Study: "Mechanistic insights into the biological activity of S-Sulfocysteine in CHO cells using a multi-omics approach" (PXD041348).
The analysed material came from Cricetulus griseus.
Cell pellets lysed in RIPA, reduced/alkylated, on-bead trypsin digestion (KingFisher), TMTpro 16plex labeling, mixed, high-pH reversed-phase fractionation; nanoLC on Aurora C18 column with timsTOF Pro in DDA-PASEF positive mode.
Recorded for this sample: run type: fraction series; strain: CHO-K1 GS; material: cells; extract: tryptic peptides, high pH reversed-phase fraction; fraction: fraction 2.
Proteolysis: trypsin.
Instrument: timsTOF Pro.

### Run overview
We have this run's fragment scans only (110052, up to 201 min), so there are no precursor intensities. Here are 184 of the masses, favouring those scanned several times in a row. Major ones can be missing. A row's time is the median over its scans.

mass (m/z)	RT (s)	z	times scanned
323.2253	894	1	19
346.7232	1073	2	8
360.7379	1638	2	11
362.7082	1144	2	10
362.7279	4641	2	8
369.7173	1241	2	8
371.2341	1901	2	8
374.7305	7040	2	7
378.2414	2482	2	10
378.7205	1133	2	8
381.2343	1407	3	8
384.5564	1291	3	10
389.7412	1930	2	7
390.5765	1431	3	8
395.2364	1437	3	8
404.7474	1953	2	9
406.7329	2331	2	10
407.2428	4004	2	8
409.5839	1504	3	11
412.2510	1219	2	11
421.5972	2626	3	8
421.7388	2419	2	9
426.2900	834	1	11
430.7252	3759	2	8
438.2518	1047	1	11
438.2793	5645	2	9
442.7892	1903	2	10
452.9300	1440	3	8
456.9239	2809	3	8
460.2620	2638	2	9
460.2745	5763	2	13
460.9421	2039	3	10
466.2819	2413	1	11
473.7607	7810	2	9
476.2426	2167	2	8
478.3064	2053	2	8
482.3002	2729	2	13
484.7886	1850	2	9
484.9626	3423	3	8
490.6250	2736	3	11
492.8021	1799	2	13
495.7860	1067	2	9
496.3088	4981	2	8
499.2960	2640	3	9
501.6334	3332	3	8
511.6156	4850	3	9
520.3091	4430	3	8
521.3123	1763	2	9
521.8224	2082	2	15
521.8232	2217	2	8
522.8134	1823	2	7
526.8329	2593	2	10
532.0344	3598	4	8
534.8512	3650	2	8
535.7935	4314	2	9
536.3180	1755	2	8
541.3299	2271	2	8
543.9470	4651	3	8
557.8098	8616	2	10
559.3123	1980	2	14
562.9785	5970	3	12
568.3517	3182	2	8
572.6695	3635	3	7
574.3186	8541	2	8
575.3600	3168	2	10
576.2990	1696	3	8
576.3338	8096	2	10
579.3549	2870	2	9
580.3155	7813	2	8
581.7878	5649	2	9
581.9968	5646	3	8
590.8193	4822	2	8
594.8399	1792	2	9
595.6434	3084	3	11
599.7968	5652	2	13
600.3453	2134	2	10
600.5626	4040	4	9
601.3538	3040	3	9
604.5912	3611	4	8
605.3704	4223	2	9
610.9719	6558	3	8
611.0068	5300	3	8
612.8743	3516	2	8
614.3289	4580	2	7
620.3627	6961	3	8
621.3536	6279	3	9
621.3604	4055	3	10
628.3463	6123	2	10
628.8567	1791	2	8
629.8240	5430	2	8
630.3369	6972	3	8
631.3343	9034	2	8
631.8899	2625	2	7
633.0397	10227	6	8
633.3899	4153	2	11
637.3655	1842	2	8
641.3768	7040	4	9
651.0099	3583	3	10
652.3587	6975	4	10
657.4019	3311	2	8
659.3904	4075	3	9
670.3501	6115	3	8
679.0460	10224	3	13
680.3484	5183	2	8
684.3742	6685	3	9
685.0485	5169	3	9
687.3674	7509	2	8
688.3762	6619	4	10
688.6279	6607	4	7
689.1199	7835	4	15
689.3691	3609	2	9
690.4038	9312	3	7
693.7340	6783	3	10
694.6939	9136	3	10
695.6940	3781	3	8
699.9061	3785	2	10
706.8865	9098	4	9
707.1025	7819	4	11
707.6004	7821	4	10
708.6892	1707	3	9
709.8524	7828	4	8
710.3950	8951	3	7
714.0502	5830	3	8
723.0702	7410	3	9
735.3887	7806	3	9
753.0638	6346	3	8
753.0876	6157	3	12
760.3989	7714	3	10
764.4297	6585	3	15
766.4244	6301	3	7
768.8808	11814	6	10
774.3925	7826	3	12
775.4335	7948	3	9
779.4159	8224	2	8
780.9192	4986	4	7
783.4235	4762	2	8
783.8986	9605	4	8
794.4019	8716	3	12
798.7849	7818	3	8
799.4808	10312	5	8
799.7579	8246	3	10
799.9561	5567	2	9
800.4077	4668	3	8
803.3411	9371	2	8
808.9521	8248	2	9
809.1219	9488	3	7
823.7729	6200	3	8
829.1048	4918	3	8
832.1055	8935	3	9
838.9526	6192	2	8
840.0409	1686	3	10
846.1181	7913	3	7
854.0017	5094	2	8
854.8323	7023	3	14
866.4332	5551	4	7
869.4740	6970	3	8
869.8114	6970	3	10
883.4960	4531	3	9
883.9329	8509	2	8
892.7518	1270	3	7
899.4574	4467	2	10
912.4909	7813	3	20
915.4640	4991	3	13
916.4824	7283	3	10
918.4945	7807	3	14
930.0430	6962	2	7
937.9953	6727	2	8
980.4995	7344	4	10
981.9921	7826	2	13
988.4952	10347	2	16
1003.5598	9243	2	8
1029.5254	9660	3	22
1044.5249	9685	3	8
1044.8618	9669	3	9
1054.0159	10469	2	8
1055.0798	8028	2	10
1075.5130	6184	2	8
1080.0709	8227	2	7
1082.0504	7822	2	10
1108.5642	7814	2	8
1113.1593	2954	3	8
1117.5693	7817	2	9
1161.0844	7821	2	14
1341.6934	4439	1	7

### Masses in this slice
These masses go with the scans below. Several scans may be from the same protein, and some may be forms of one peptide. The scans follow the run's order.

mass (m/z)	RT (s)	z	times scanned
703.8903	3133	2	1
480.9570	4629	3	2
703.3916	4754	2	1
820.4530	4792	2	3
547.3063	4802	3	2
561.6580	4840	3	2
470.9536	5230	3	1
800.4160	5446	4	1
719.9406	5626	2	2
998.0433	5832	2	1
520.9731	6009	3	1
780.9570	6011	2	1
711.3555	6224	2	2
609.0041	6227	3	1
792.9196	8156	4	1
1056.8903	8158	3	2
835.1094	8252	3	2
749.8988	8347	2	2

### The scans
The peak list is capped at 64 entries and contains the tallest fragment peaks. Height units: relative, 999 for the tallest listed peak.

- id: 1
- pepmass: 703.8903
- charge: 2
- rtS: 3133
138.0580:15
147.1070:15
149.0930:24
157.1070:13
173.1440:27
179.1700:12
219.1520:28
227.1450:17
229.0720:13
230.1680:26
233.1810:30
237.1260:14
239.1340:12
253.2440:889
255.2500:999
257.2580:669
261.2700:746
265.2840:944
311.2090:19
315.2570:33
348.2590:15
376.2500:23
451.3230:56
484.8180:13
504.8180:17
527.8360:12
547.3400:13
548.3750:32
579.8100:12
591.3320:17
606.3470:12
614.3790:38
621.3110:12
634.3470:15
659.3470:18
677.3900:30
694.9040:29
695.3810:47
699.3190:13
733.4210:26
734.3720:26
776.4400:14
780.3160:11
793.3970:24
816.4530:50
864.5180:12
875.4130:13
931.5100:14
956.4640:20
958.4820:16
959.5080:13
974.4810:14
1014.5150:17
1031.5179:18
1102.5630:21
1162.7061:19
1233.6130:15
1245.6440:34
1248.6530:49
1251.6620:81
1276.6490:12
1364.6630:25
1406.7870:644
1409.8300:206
Leading candidate: unknown

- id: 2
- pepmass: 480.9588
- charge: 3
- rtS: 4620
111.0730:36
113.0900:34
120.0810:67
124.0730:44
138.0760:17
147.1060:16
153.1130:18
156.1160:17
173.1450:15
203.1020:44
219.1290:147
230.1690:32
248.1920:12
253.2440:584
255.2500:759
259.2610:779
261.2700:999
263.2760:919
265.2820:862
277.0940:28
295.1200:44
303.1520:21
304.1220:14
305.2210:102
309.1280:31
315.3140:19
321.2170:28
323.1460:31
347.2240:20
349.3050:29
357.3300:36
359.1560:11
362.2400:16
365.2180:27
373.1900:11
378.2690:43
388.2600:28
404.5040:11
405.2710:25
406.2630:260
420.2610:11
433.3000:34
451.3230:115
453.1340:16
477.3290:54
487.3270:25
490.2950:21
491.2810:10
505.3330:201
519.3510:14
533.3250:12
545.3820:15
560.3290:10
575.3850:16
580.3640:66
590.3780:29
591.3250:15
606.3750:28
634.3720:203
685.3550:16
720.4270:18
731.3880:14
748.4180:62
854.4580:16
Leading candidate: (tmtpro)-TVENLEK(tmtpro)
Match confidence: confident, 98%
Also possible: none close
Annotation: 451.32 is y1, 580.36 is y2, 347.22 is y3++, 406.26 is b1, 505.33 is b2, 634.37 is b3, 748.42 is b4, 487.33 is b2-H2O, 731.39 is b4-NH3, 378.27 is a1, 477.33 is a2, 606.38 is a3, 720.43 is a4

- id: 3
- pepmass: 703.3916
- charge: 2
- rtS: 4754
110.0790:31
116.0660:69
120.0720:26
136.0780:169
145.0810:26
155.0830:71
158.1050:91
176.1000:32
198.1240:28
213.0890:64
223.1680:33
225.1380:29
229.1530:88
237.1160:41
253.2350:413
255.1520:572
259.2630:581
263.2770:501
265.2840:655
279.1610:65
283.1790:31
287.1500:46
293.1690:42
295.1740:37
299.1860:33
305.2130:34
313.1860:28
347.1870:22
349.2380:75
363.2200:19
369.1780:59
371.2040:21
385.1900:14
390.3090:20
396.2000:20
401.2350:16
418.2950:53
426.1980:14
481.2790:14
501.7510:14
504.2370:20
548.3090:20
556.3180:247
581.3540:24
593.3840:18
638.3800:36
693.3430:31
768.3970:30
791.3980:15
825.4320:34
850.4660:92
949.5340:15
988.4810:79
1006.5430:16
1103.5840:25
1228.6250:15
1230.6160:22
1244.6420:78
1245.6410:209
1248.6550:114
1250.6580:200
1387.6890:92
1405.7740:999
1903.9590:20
Leading candidate: (tmtpro)-LYGPDVGQPR
Match confidence: fairly confident, 90%
Also possible: none close
Annotation: 556.32 is y5, 768.40 is y7, 825.43 is y8, 988.48 is y9, 418.30 is b1, 581.35 is b2, 638.38 is b3, 850.47 is b5, 949.53 is b6, 1006.54 is b7, 390.31 is a1, 1405.77 is parent, 136.08 is immonium Y, 305.21 is intact tag

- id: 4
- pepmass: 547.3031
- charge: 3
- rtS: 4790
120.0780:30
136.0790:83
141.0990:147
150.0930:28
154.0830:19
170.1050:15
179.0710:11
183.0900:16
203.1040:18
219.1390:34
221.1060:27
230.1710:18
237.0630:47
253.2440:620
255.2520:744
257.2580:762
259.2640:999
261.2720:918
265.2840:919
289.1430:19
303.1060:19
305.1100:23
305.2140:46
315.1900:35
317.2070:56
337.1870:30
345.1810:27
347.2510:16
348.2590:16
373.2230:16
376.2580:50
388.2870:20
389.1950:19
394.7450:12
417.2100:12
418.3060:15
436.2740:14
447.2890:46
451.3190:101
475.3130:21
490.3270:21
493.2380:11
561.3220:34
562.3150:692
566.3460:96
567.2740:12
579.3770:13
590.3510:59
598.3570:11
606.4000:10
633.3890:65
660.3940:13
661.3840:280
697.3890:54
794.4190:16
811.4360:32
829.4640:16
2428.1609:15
Leading candidate: (tmtpro)-AADVPANMDK(tmtpro)
Match confidence: confident, 99%
Also possible: none close
Annotation: 451.32 is y1, 566.35 is y2, 697.39 is y3, 811.44 is y4, 447.29 is b2, 562.32 is b3, 661.38 is b4, 829.46 is b6, 348.26 is a1, 633.39 is a4, 305.21 is intact tag

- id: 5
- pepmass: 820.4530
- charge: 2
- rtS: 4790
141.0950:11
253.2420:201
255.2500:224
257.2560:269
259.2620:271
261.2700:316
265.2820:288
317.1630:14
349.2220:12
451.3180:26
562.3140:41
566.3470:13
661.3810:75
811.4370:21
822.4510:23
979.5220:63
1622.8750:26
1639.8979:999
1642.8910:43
The same neutral mass as scan 4, at another charge and at about the same time. Shared peaks include scan 4's b3, b4, y1, y2 and y4.
Leading candidate: (tmtpro)-AADVPANMDK(tmtpro)
Match confidence: fairly confident, 90%
Also possible: none close
Annotation: 451.32 is y1, 566.35 is y2, 811.44 is y4, 979.52 is y6, 562.31 is b3, 661.38 is b4, 1639.90 is parent

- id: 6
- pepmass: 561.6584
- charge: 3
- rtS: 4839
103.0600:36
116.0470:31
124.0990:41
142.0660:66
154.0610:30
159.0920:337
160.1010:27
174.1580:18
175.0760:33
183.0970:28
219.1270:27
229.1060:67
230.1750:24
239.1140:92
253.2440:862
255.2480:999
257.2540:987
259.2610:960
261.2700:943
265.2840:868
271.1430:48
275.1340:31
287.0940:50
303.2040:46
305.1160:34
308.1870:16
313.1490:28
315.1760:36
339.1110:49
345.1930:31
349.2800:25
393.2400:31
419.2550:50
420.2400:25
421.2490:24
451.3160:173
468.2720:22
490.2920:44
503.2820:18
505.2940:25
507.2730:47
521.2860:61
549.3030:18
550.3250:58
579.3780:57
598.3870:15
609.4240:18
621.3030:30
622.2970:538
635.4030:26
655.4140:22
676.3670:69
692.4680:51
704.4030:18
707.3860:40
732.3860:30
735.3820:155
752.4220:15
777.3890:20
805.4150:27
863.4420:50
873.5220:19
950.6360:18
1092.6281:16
Leading candidate: (tmtpro)-DSDIQQLQK(tmtpro)
Match confidence: fairly confident, 90%
Also possible: none close
Annotation: 451.32 is y1, 579.38 is y2, 692.47 is y3, 420.24 is b1, 507.27 is b2, 622.30 is b3, 735.38 is b4, 863.44 is b5, 707.39 is a4

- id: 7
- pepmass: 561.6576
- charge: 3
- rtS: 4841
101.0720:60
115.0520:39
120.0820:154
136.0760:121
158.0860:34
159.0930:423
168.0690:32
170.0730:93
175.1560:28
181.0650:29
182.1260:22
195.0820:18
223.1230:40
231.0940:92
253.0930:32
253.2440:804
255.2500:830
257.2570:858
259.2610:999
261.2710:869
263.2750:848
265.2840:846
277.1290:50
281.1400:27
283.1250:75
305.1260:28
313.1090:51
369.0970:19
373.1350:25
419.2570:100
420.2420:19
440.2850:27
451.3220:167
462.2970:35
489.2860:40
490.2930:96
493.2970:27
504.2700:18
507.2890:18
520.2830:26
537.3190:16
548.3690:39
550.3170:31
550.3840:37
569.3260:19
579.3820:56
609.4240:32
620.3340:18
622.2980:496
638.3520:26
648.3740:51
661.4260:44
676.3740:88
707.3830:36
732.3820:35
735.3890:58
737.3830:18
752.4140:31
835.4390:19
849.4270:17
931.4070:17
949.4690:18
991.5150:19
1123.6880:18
Same precursor as scan 6 and at about the same time. Recurring here: that scan's b1, b3, b4, y1 and y2.
Leading candidate: (tmtpro)-DSDIQQLQK(tmtpro)
Match confidence: fairly confident, 90%
Also possible: none close
Annotation: 451.32 is y1, 579.38 is y2, 420.24 is b1, 622.30 is b3, 735.39 is b4, 991.52 is b6, 101.07 is immonium Q

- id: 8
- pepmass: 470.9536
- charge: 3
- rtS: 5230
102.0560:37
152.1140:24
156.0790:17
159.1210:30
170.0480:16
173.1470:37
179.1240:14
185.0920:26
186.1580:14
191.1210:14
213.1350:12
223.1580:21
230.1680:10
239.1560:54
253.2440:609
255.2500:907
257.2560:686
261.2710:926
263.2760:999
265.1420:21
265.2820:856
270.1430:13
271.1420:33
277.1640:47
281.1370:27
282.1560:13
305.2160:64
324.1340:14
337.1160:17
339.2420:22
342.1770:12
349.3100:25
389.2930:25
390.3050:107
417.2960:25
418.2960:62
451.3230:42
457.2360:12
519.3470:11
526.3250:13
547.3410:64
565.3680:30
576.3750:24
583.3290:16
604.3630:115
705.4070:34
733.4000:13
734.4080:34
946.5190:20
Leading candidate: (tmtpro)-LEGELNK(tmtpro)
Match confidence: fairly confident, 90%
Also possible: none close
Annotation: 451.32 is y1, 565.37 is y2, 418.30 is b1, 547.34 is b2, 604.36 is b3, 733.40 is b4, 390.31 is a1, 519.35 is a2, 576.38 is a3, 705.41 is a4, 102.06 is immonium E, 305.22 is intact tag

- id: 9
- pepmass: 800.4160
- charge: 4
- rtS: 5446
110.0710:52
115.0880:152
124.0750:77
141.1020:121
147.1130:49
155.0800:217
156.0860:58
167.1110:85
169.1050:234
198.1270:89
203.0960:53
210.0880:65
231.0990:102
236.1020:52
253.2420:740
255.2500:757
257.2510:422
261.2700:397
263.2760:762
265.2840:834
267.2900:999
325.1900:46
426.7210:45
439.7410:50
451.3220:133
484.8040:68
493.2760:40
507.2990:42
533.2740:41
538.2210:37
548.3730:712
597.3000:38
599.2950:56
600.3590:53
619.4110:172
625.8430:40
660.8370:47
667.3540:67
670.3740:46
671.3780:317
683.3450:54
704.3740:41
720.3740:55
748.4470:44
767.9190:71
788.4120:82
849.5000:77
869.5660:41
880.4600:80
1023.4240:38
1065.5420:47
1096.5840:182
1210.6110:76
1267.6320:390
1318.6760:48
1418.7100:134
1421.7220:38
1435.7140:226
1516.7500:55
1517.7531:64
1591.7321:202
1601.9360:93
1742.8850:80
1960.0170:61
Leading candidate: (tmtpro)-HSAAPQAENGPAVGPAVTTSMATEAPK(tmtpro)
Match confidence: fairly confident, 90%
Also possible: none close
Annotation: 451.32 is y1, 548.37 is y2, 619.41 is y3, 748.45 is y4, 849.50 is y5, 671.38 is b4, 1096.58 is b8, 1210.61 is b9, 1267.63 is b10, 1435.71 is b12, 880.46 is b16++, 1960.02 is b18, 439.74 is b6-H2O++, 597.30 is b9-NH3++, 1418.71 is b12-NH3, 1517.75 is b13-NH3, 1742.89 is b16-NH3, 1065.54 is b20-H2O++, 493.28 is int(PAVGPA), 110.07 is immonium H

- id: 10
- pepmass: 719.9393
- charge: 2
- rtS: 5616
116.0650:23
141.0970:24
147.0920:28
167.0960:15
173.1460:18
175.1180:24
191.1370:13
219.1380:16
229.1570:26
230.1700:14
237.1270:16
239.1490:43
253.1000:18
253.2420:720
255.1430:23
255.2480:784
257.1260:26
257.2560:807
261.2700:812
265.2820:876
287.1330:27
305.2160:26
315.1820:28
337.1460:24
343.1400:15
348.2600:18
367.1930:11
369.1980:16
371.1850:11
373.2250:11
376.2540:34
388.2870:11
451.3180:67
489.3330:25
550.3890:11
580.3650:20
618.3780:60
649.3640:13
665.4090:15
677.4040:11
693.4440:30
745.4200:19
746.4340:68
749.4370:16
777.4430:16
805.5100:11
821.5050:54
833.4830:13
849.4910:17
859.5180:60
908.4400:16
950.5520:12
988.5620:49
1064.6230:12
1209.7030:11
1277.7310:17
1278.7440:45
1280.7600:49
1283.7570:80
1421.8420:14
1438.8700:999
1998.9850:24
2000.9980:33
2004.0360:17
Leading candidate: (tmtpro)-ALEQLEK(tmtpro)
Match confidence: fairly confident, 90%
Also possible: none close
Annotation: 451.32 is y1, 580.37 is y2, 693.44 is y3, 821.51 is y4, 950.55 is y5, 376.25 is b1, 489.33 is b2, 618.38 is b3, 746.43 is b4, 859.52 is b5, 988.56 is b6, 348.26 is a1, 1438.87 is parent, 305.22 is intact tag

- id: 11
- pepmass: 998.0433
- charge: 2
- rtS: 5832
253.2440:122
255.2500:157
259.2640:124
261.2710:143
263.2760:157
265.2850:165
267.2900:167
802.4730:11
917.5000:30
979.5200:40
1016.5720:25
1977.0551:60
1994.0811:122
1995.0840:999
Relative to scan 5, the neutral mass is about 355.18 Da heavier. The peaks in common include that scan's y6. Moved by the same mass: scan 5's b3 to 917.50 (b6 here), b4 to 1016.57 (b7 here).
Leading candidate: (tmtpro)-LQNAADVPANMDK(tmtpro)
Match confidence: fairly confident, 90%
Also possible: none close
Annotation: 979.52 is y6, 802.47 is b5, 917.50 is b6, 1016.57 is b7, 1995.08 is parent

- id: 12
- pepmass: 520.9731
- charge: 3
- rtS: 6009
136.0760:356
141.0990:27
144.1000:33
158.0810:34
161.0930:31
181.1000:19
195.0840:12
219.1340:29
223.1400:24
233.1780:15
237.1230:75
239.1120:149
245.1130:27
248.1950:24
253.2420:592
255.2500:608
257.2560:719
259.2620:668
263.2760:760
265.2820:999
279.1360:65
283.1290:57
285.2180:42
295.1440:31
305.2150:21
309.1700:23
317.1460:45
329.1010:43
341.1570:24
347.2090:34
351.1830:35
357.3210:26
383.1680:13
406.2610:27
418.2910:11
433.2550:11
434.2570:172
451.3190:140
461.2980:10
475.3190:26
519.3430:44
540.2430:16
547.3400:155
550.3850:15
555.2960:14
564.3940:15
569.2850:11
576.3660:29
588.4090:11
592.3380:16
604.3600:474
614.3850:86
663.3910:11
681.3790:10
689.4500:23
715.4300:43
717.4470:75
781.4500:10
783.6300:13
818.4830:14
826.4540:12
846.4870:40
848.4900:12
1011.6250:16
Leading candidate: (tmtpro)-ELGIETYK(tmtpro)
Match confidence: fairly confident, 85%
Also possible: (tmtpro)-ELGLETYK(tmtpro), doubtful, 10%
Annotation (first sequence): 451.32 is y1, 614.39 is y2, 715.43 is y3, 434.26 is b1, 547.34 is b2, 604.36 is b3, 717.45 is b4, 846.49 is b5, 826.45 is y4-H2O, 406.26 is a1, 519.34 is a2, 576.37 is a3, 689.45 is a4, 136.08 is immonium Y, 305.22 is intact tag

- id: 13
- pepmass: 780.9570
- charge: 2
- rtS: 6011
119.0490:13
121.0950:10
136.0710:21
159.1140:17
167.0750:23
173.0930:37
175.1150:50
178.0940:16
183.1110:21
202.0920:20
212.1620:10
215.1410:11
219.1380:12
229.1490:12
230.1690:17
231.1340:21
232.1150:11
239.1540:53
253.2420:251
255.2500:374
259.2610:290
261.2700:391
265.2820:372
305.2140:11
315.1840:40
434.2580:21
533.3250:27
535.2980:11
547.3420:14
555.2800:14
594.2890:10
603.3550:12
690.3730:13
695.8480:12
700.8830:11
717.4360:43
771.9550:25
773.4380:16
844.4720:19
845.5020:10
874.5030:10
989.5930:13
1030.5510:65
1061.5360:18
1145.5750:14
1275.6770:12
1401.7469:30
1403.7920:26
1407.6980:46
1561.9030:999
Leading candidate: (tmtpro)-ELGIETYK(tmtpro)
Match confidence: tentative, 45%
Also possible: (tmtpro)-ELGLETYK(tmtpro), doubtful, 5%
Annotation (first sequence): 844.47 is y4, 434.26 is b1, 547.34 is b2, 717.44 is b4, 771.96 is parent-H2O++, 305.21 is intact tag

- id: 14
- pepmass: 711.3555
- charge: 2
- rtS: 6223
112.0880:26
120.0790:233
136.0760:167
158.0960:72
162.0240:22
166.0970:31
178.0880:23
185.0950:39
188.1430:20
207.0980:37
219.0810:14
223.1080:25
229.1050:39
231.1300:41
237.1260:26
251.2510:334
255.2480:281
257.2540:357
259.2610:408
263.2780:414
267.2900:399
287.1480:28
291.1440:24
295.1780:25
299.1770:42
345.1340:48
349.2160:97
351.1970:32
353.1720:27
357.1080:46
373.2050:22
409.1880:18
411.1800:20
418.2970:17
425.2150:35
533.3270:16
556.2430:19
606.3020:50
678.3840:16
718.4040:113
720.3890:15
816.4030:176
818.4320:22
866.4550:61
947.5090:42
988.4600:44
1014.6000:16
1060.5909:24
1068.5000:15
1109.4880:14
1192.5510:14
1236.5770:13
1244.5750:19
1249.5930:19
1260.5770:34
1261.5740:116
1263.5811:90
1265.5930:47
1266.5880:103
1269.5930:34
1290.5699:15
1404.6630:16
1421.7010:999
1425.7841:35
Leading candidate: (tmtpro)-EGDLFMSYR
Match confidence: fairly confident, 90%
Also possible: none close
Annotation: 425.22 is y3, 816.40 is y6, 988.46 is y8, 606.30 is b3, 866.46 is b5, 1421.70 is parent, 112.09 is immonium R-NH3, 120.08 is immonium F, 136.08 is immonium Y

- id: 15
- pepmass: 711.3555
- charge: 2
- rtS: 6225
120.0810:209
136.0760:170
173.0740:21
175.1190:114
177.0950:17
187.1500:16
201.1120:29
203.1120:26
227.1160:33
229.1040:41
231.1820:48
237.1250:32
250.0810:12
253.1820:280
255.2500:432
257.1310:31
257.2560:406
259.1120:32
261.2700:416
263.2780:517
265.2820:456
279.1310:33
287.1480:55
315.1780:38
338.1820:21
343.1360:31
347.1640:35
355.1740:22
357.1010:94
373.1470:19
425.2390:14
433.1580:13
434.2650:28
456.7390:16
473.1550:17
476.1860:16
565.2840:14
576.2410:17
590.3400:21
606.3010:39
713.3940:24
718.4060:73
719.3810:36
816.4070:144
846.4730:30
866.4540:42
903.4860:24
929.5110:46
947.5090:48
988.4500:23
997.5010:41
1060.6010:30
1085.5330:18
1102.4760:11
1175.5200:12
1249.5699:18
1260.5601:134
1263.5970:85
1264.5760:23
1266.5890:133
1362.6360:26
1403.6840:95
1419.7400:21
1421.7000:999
The same precursor as scan 14 and at about the same time. The peaks in common include scan 14's b3, b5, y6 and y8.
Leading candidate: (tmtpro)-EGDLFMSYR
Match confidence: fairly confident, 90%
Also possible: none close
Annotation: 175.12 is y1, 338.18 is y2, 816.41 is y6, 988.45 is y8, 434.27 is b1, 606.30 is b3, 719.38 is b4, 866.45 is b5, 997.50 is b6, 1421.70 is parent, 120.08 is immonium F, 136.08 is immonium Y

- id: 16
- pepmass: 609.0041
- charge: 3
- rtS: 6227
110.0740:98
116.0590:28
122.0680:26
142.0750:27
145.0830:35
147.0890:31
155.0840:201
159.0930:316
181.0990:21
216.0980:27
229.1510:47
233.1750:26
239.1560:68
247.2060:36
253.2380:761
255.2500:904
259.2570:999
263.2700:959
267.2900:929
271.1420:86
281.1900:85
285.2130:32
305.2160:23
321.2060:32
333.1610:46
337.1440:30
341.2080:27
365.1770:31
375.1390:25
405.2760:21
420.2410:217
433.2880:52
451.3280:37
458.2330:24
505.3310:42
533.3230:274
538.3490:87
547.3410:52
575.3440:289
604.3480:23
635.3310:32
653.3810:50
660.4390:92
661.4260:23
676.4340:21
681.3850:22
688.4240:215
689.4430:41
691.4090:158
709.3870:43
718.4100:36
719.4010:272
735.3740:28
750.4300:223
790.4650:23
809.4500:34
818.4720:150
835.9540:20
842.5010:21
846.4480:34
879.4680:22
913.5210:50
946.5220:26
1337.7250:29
Leading candidate: (tmtpro)-DIWVQEPDSK(tmtpro)
Match confidence: confident, 99%
Also possible: none close
Annotation: 538.35 is y2, 653.38 is y3, 750.43 is y4, 879.47 is y5, 420.24 is b1, 533.32 is b2, 719.40 is b3, 818.47 is b4, 946.52 is b5, 505.33 is a2, 691.41 is a3, 159.09 is immonium W, 305.22 is intact tag

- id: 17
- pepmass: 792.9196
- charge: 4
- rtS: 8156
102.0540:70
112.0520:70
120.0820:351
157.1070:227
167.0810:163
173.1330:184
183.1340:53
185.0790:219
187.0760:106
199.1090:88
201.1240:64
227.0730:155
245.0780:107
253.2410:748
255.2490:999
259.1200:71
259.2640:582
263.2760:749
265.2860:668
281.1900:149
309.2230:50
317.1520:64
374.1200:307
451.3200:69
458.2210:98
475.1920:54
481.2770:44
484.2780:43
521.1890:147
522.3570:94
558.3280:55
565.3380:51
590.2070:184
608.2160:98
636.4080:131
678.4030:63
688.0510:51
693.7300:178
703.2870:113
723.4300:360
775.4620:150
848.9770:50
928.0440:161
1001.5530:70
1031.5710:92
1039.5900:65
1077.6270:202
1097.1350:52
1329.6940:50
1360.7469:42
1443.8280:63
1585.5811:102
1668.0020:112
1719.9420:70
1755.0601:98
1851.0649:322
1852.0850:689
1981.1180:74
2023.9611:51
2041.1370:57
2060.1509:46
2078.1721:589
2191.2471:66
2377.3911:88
Leading candidate: (ac)-SDEFSLADALPEPSSAK(tmtpro)PSAVSNAK(tmtpro)
Match confidence: confident, 99%
Also possible: none close
Annotation: 451.32 is y1, 522.36 is y2, 636.41 is y3, 723.43 is y4, 1077.63 is y8, 1668.00 is y11, 1755.06 is y12, 1852.09 is y13, 1981.12 is y14, 2078.17 is y15, 1039.59 is y15++, 2191.25 is y16, 245.08 is b2, 374.12 is b3, 521.19 is b4, 608.22 is b5, 2060.15 is y15-H2O, 590.21 is b5-H2O, 703.29 is b6-H2O, 102.05 is a1, 775.46 is int(PSSAK(tmtpro)), 120.08 is immonium F

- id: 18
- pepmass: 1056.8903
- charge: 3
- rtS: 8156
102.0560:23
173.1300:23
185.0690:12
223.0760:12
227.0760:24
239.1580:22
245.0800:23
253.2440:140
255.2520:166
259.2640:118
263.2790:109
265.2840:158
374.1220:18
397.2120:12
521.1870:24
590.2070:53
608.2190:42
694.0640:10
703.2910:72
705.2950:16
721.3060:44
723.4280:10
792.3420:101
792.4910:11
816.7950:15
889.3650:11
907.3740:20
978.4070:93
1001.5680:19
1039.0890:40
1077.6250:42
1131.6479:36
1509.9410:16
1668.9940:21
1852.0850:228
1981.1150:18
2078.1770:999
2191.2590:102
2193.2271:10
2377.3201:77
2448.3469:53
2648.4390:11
The same neutral mass as scan 17, at another charge and at about the same time. The peaks in common include that scan's b4, b5, y4, y8, y13, y14, y15 and y16.
Leading candidate: (ac)-SDEFSLADALPEPSSAK(tmtpro)PSAVSNAK(tmtpro)
Match confidence: confident, 99%
Also possible: none close
Annotation: 723.43 is y4, 1077.63 is y8, 1509.94 is y9, 1852.09 is y13, 1981.12 is y14, 2078.18 is y15, 2191.26 is y16, 1131.65 is y17++, 2377.32 is y18, 2448.35 is y19, 2648.44 is y21, 245.08 is b2, 374.12 is b3, 521.19 is b4, 608.22 is b5, 721.31 is b6, 792.34 is b7, 907.37 is b8, 978.41 is b9, 590.21 is b5-H2O, 703.29 is b6-H2O, 889.37 is b8-H2O, 102.06 is a1, 397.21 is int(DALP)

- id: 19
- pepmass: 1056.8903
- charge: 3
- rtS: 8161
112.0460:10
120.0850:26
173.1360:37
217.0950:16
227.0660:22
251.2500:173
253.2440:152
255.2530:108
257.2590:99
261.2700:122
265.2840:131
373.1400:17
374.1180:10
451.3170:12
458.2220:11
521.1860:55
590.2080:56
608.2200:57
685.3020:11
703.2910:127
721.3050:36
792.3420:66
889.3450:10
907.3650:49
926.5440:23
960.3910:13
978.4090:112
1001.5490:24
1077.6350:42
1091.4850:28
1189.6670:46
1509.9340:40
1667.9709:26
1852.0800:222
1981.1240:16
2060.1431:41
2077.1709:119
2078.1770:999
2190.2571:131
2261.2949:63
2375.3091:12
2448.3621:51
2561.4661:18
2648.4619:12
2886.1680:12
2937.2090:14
The same precursor as scan 18 and at about the same time. Shared peaks include that scan's b9, y8, y9, y13, y14, y15, y19 and y21.
Leading candidate: (ac)-SDEFSLADALPEPSSAK(tmtpro)PSAVSNAK(tmtpro)
Match confidence: confident, 99%
Also possible: none close
Annotation: 451.32 is y1, 1077.64 is y8, 1509.93 is y9, 1667.97 is y11, 1852.08 is y13, 926.54 is y13++, 1981.12 is y14, 2078.18 is y15, 2448.36 is y19, 2561.47 is y20, 2648.46 is y21, 374.12 is b3, 521.19 is b4, 608.22 is b5, 721.31 is b6, 792.34 is b7, 907.37 is b8, 978.41 is b9, 1091.49 is b10, 2060.14 is y15-H2O, 227.07 is b2-H2O, 590.21 is b5-H2O, 703.29 is b6-H2O, 889.35 is b8-H2O, 960.39 is b9-H2O

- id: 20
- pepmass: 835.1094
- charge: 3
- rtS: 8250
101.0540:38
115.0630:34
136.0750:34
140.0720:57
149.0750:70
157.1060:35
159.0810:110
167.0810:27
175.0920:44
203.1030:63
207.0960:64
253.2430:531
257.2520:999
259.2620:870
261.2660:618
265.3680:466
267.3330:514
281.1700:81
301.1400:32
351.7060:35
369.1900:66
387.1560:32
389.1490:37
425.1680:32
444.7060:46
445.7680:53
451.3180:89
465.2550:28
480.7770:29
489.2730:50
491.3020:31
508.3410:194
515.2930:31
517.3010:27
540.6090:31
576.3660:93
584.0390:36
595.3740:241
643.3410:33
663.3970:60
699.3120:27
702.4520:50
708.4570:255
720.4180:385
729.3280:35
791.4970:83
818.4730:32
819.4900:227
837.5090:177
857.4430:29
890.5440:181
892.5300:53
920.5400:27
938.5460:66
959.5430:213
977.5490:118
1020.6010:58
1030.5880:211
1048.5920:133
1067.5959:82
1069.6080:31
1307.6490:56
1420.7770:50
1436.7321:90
Leading candidate: (tmtpro)-SLASGVASAMQEETELSGK(tmtpro)
Match confidence: confident, 99%
Also possible: none close
Annotation: 451.32 is y1, 508.34 is y2, 595.37 is y3, 708.46 is y4, 837.51 is y5, 938.55 is y6, 1067.60 is y7, 576.37 is b3, 663.40 is b4, 720.42 is b5, 819.49 is b6, 977.55 is b8, 1048.59 is b9, 1436.73 is b12, 920.54 is y6-H2O, 1307.65 is y9-NH3, 959.54 is b8-H2O, 1030.59 is b9-H2O, 791.50 is a6, 1020.60 is a9, 389.15 is int(MQE)

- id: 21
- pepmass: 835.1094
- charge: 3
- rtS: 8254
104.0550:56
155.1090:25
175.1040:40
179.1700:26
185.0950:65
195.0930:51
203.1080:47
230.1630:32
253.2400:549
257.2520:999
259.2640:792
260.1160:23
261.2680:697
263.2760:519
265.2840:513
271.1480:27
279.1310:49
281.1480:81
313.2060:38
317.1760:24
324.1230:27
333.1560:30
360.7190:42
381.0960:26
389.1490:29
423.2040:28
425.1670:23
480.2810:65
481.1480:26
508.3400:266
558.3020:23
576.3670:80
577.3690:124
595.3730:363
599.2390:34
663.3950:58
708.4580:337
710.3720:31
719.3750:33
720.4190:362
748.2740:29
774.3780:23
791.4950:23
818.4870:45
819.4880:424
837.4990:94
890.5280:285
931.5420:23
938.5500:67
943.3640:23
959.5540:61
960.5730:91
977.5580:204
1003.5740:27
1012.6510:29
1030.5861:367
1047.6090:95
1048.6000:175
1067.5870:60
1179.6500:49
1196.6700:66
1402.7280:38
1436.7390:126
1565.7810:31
The same precursor as scan 20 and at about the same time. The peaks in common include scan 20's b9, b12, y2, y3, y4, y5, y6 and y7.
Leading candidate: (tmtpro)-SLASGVASAMQEETELSGK(tmtpro)
Match confidence: confident, 99%
Also possible: none close
Annotation: 508.34 is y2, 595.37 is y3, 708.46 is y4, 837.50 is y5, 938.55 is y6, 1067.59 is y7, 576.37 is b3, 663.40 is b4, 720.42 is b5, 819.49 is b6, 890.53 is b7, 977.56 is b8, 1048.60 is b9, 1179.65 is b10, 1436.74 is b12, 1565.78 is b13, 577.37 is y3-H2O, 959.55 is b8-H2O, 1030.59 is b9-H2O, 791.50 is a6, 389.15 is int(MQE), 104.06 is immonium M

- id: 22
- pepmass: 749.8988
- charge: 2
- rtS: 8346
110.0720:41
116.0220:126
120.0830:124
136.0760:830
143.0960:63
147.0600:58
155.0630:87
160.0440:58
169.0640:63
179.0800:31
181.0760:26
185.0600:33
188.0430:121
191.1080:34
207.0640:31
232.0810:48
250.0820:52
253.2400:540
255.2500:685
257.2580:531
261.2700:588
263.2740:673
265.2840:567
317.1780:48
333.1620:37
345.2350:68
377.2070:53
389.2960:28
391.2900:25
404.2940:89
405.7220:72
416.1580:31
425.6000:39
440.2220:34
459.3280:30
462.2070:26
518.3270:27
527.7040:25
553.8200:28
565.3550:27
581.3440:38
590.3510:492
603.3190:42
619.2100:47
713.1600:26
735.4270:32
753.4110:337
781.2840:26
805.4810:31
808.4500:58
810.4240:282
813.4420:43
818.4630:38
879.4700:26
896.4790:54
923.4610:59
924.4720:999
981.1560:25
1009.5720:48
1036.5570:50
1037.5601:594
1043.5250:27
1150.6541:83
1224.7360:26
Leading candidate: (tmtpro)-VDAYGNLLVC(cam)A
Match confidence: confident, 99%
Also possible: none close
Annotation: 250.08 is y2, 590.35 is b3, 753.41 is b4, 810.42 is b5, 924.47 is b6, 1037.56 is b7, 1150.65 is b8, 896.48 is a6, 136.08 is immonium Y

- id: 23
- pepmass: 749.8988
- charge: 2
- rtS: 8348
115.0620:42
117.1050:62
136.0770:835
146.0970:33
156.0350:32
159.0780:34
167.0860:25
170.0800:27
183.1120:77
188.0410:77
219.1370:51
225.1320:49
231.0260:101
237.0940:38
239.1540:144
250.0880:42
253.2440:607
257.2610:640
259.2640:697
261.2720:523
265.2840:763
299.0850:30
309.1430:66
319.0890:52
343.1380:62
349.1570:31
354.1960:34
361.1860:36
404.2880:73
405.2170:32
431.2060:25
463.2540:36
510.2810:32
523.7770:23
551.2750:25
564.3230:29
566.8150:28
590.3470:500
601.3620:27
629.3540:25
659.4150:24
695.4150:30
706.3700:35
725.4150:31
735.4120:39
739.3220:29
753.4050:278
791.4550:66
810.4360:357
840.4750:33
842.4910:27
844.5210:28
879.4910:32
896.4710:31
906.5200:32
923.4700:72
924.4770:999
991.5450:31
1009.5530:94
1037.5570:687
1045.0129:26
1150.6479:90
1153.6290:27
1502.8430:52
Same precursor as scan 22 and at about the same time. Recurring here: that scan's b3, b4, b5, b6, b7, b8 and y2.
Leading candidate: (tmtpro)-VDAYGNLLVC(cam)A
Match confidence: confident, 99%
Also possible: none close
Annotation: 250.09 is y2, 349.16 is y3, 404.29 is b1, 590.35 is b3, 753.41 is b4, 810.44 is b5, 924.48 is b6, 1037.56 is b7, 1150.65 is b8, 735.41 is b4-H2O, 725.42 is a4, 136.08 is immonium Y

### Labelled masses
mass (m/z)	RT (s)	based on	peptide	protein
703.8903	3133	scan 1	unknown	-
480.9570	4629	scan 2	(tmtpro)-TVENLEK(tmtpro)	Cytosolic purine 5'-nucleotidase (A0A061IFF4)
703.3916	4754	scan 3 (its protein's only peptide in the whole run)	(tmtpro)-LYGPDVGQPR	Heparanase (A0A061ILY5) (rests on one peptide)
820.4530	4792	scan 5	(tmtpro)-AADVPANMDK(tmtpro)	Cytosolic purine 5'-nucleotidase (A0A061IFF4)
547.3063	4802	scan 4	(tmtpro)-AADVPANMDK(tmtpro)	Cytosolic purine 5'-nucleotidase (A0A061IFF4)
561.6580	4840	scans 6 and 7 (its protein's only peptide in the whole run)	(tmtpro)-DSDIQQLQK(tmtpro)	MED4 (rests on one peptide)
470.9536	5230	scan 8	(tmtpro)-LEGELNK(tmtpro)	Spliceosome associated factor 3, U4/U6 recycling protein (A0A9J7FYV1)
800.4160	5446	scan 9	(tmtpro)-HSAAPQAENGPAVGPAVTTSMATEAPK(tmtpro)	Spliceosome associated factor 3, U4/U6 recycling protein (A0A9J7FYV1)
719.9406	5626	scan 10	(tmtpro)-ALEQLEK(tmtpro)	Spliceosome associated factor 3, U4/U6 recycling protein (A0A9J7FYV1)
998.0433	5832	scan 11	(tmtpro)-LQNAADVPANMDK(tmtpro)	Cytosolic purine 5'-nucleotidase (A0A061IFF4)
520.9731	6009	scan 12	(tmtpro)-ELGIETYK(tmtpro)	Amine oxidase (A0A9J7GLQ8)
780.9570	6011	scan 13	(tmtpro)-ELGIETYK(tmtpro) (only a guess)	Amine oxidase (A0A9J7GLQ8), if the peptide is right
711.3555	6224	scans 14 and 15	(tmtpro)-EGDLFMSYR	Cytosolic purine 5'-nucleotidase (A0A061IFF4)
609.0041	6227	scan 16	(tmtpro)-DIWVQEPDSK(tmtpro)	Amine oxidase (A0A9J7GLQ8)
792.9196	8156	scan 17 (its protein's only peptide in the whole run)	(ac)-SDEFSLADALPEPSSAK(tmtpro)PSAVSNAK(tmtpro)	Mapk1ip1l (rests on one peptide)
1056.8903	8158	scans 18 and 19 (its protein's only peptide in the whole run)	(ac)-SDEFSLADALPEPSSAK(tmtpro)PSAVSNAK(tmtpro)	Mapk1ip1l (rests on one peptide)
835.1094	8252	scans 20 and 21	(tmtpro)-SLASGVASAMQEETELSGK(tmtpro)	Spliceosome associated factor 3, U4/U6 recycling protein (A0A9J7FYV1)
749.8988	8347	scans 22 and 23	(tmtpro)-VDAYGNLLVC(cam)A	Cytosolic purine 5'-nucleotidase (A0A061IFF4)

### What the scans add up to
- Scans 2, 4, 5, 11, 14, 15, 22 and 23: 5 peptides of Cytosolic purine 5'-nucleotidase (H671_3g8522, A0A061IFF4). These scans cover residues 71-83, 174-184, 249-257 and 280-286 of its 622 residues.
- Scans 8, 9, 10, 20 and 21: 4 peptides of Spliceosome associated factor 3, U4/U6 recycling protein (LOC100762447, A0A9J7FYV1). These scans cover residues 125-131, 307-313, 669-687 and 941-967 of its 980 residues.
- Scans 12 and 16: 2 peptides of Amine oxidase (LOC100760815, A0A9J7GLQ8). These scans cover residues 459-466 and 846-855 of its 903 residues. Scan 13 may belong here too.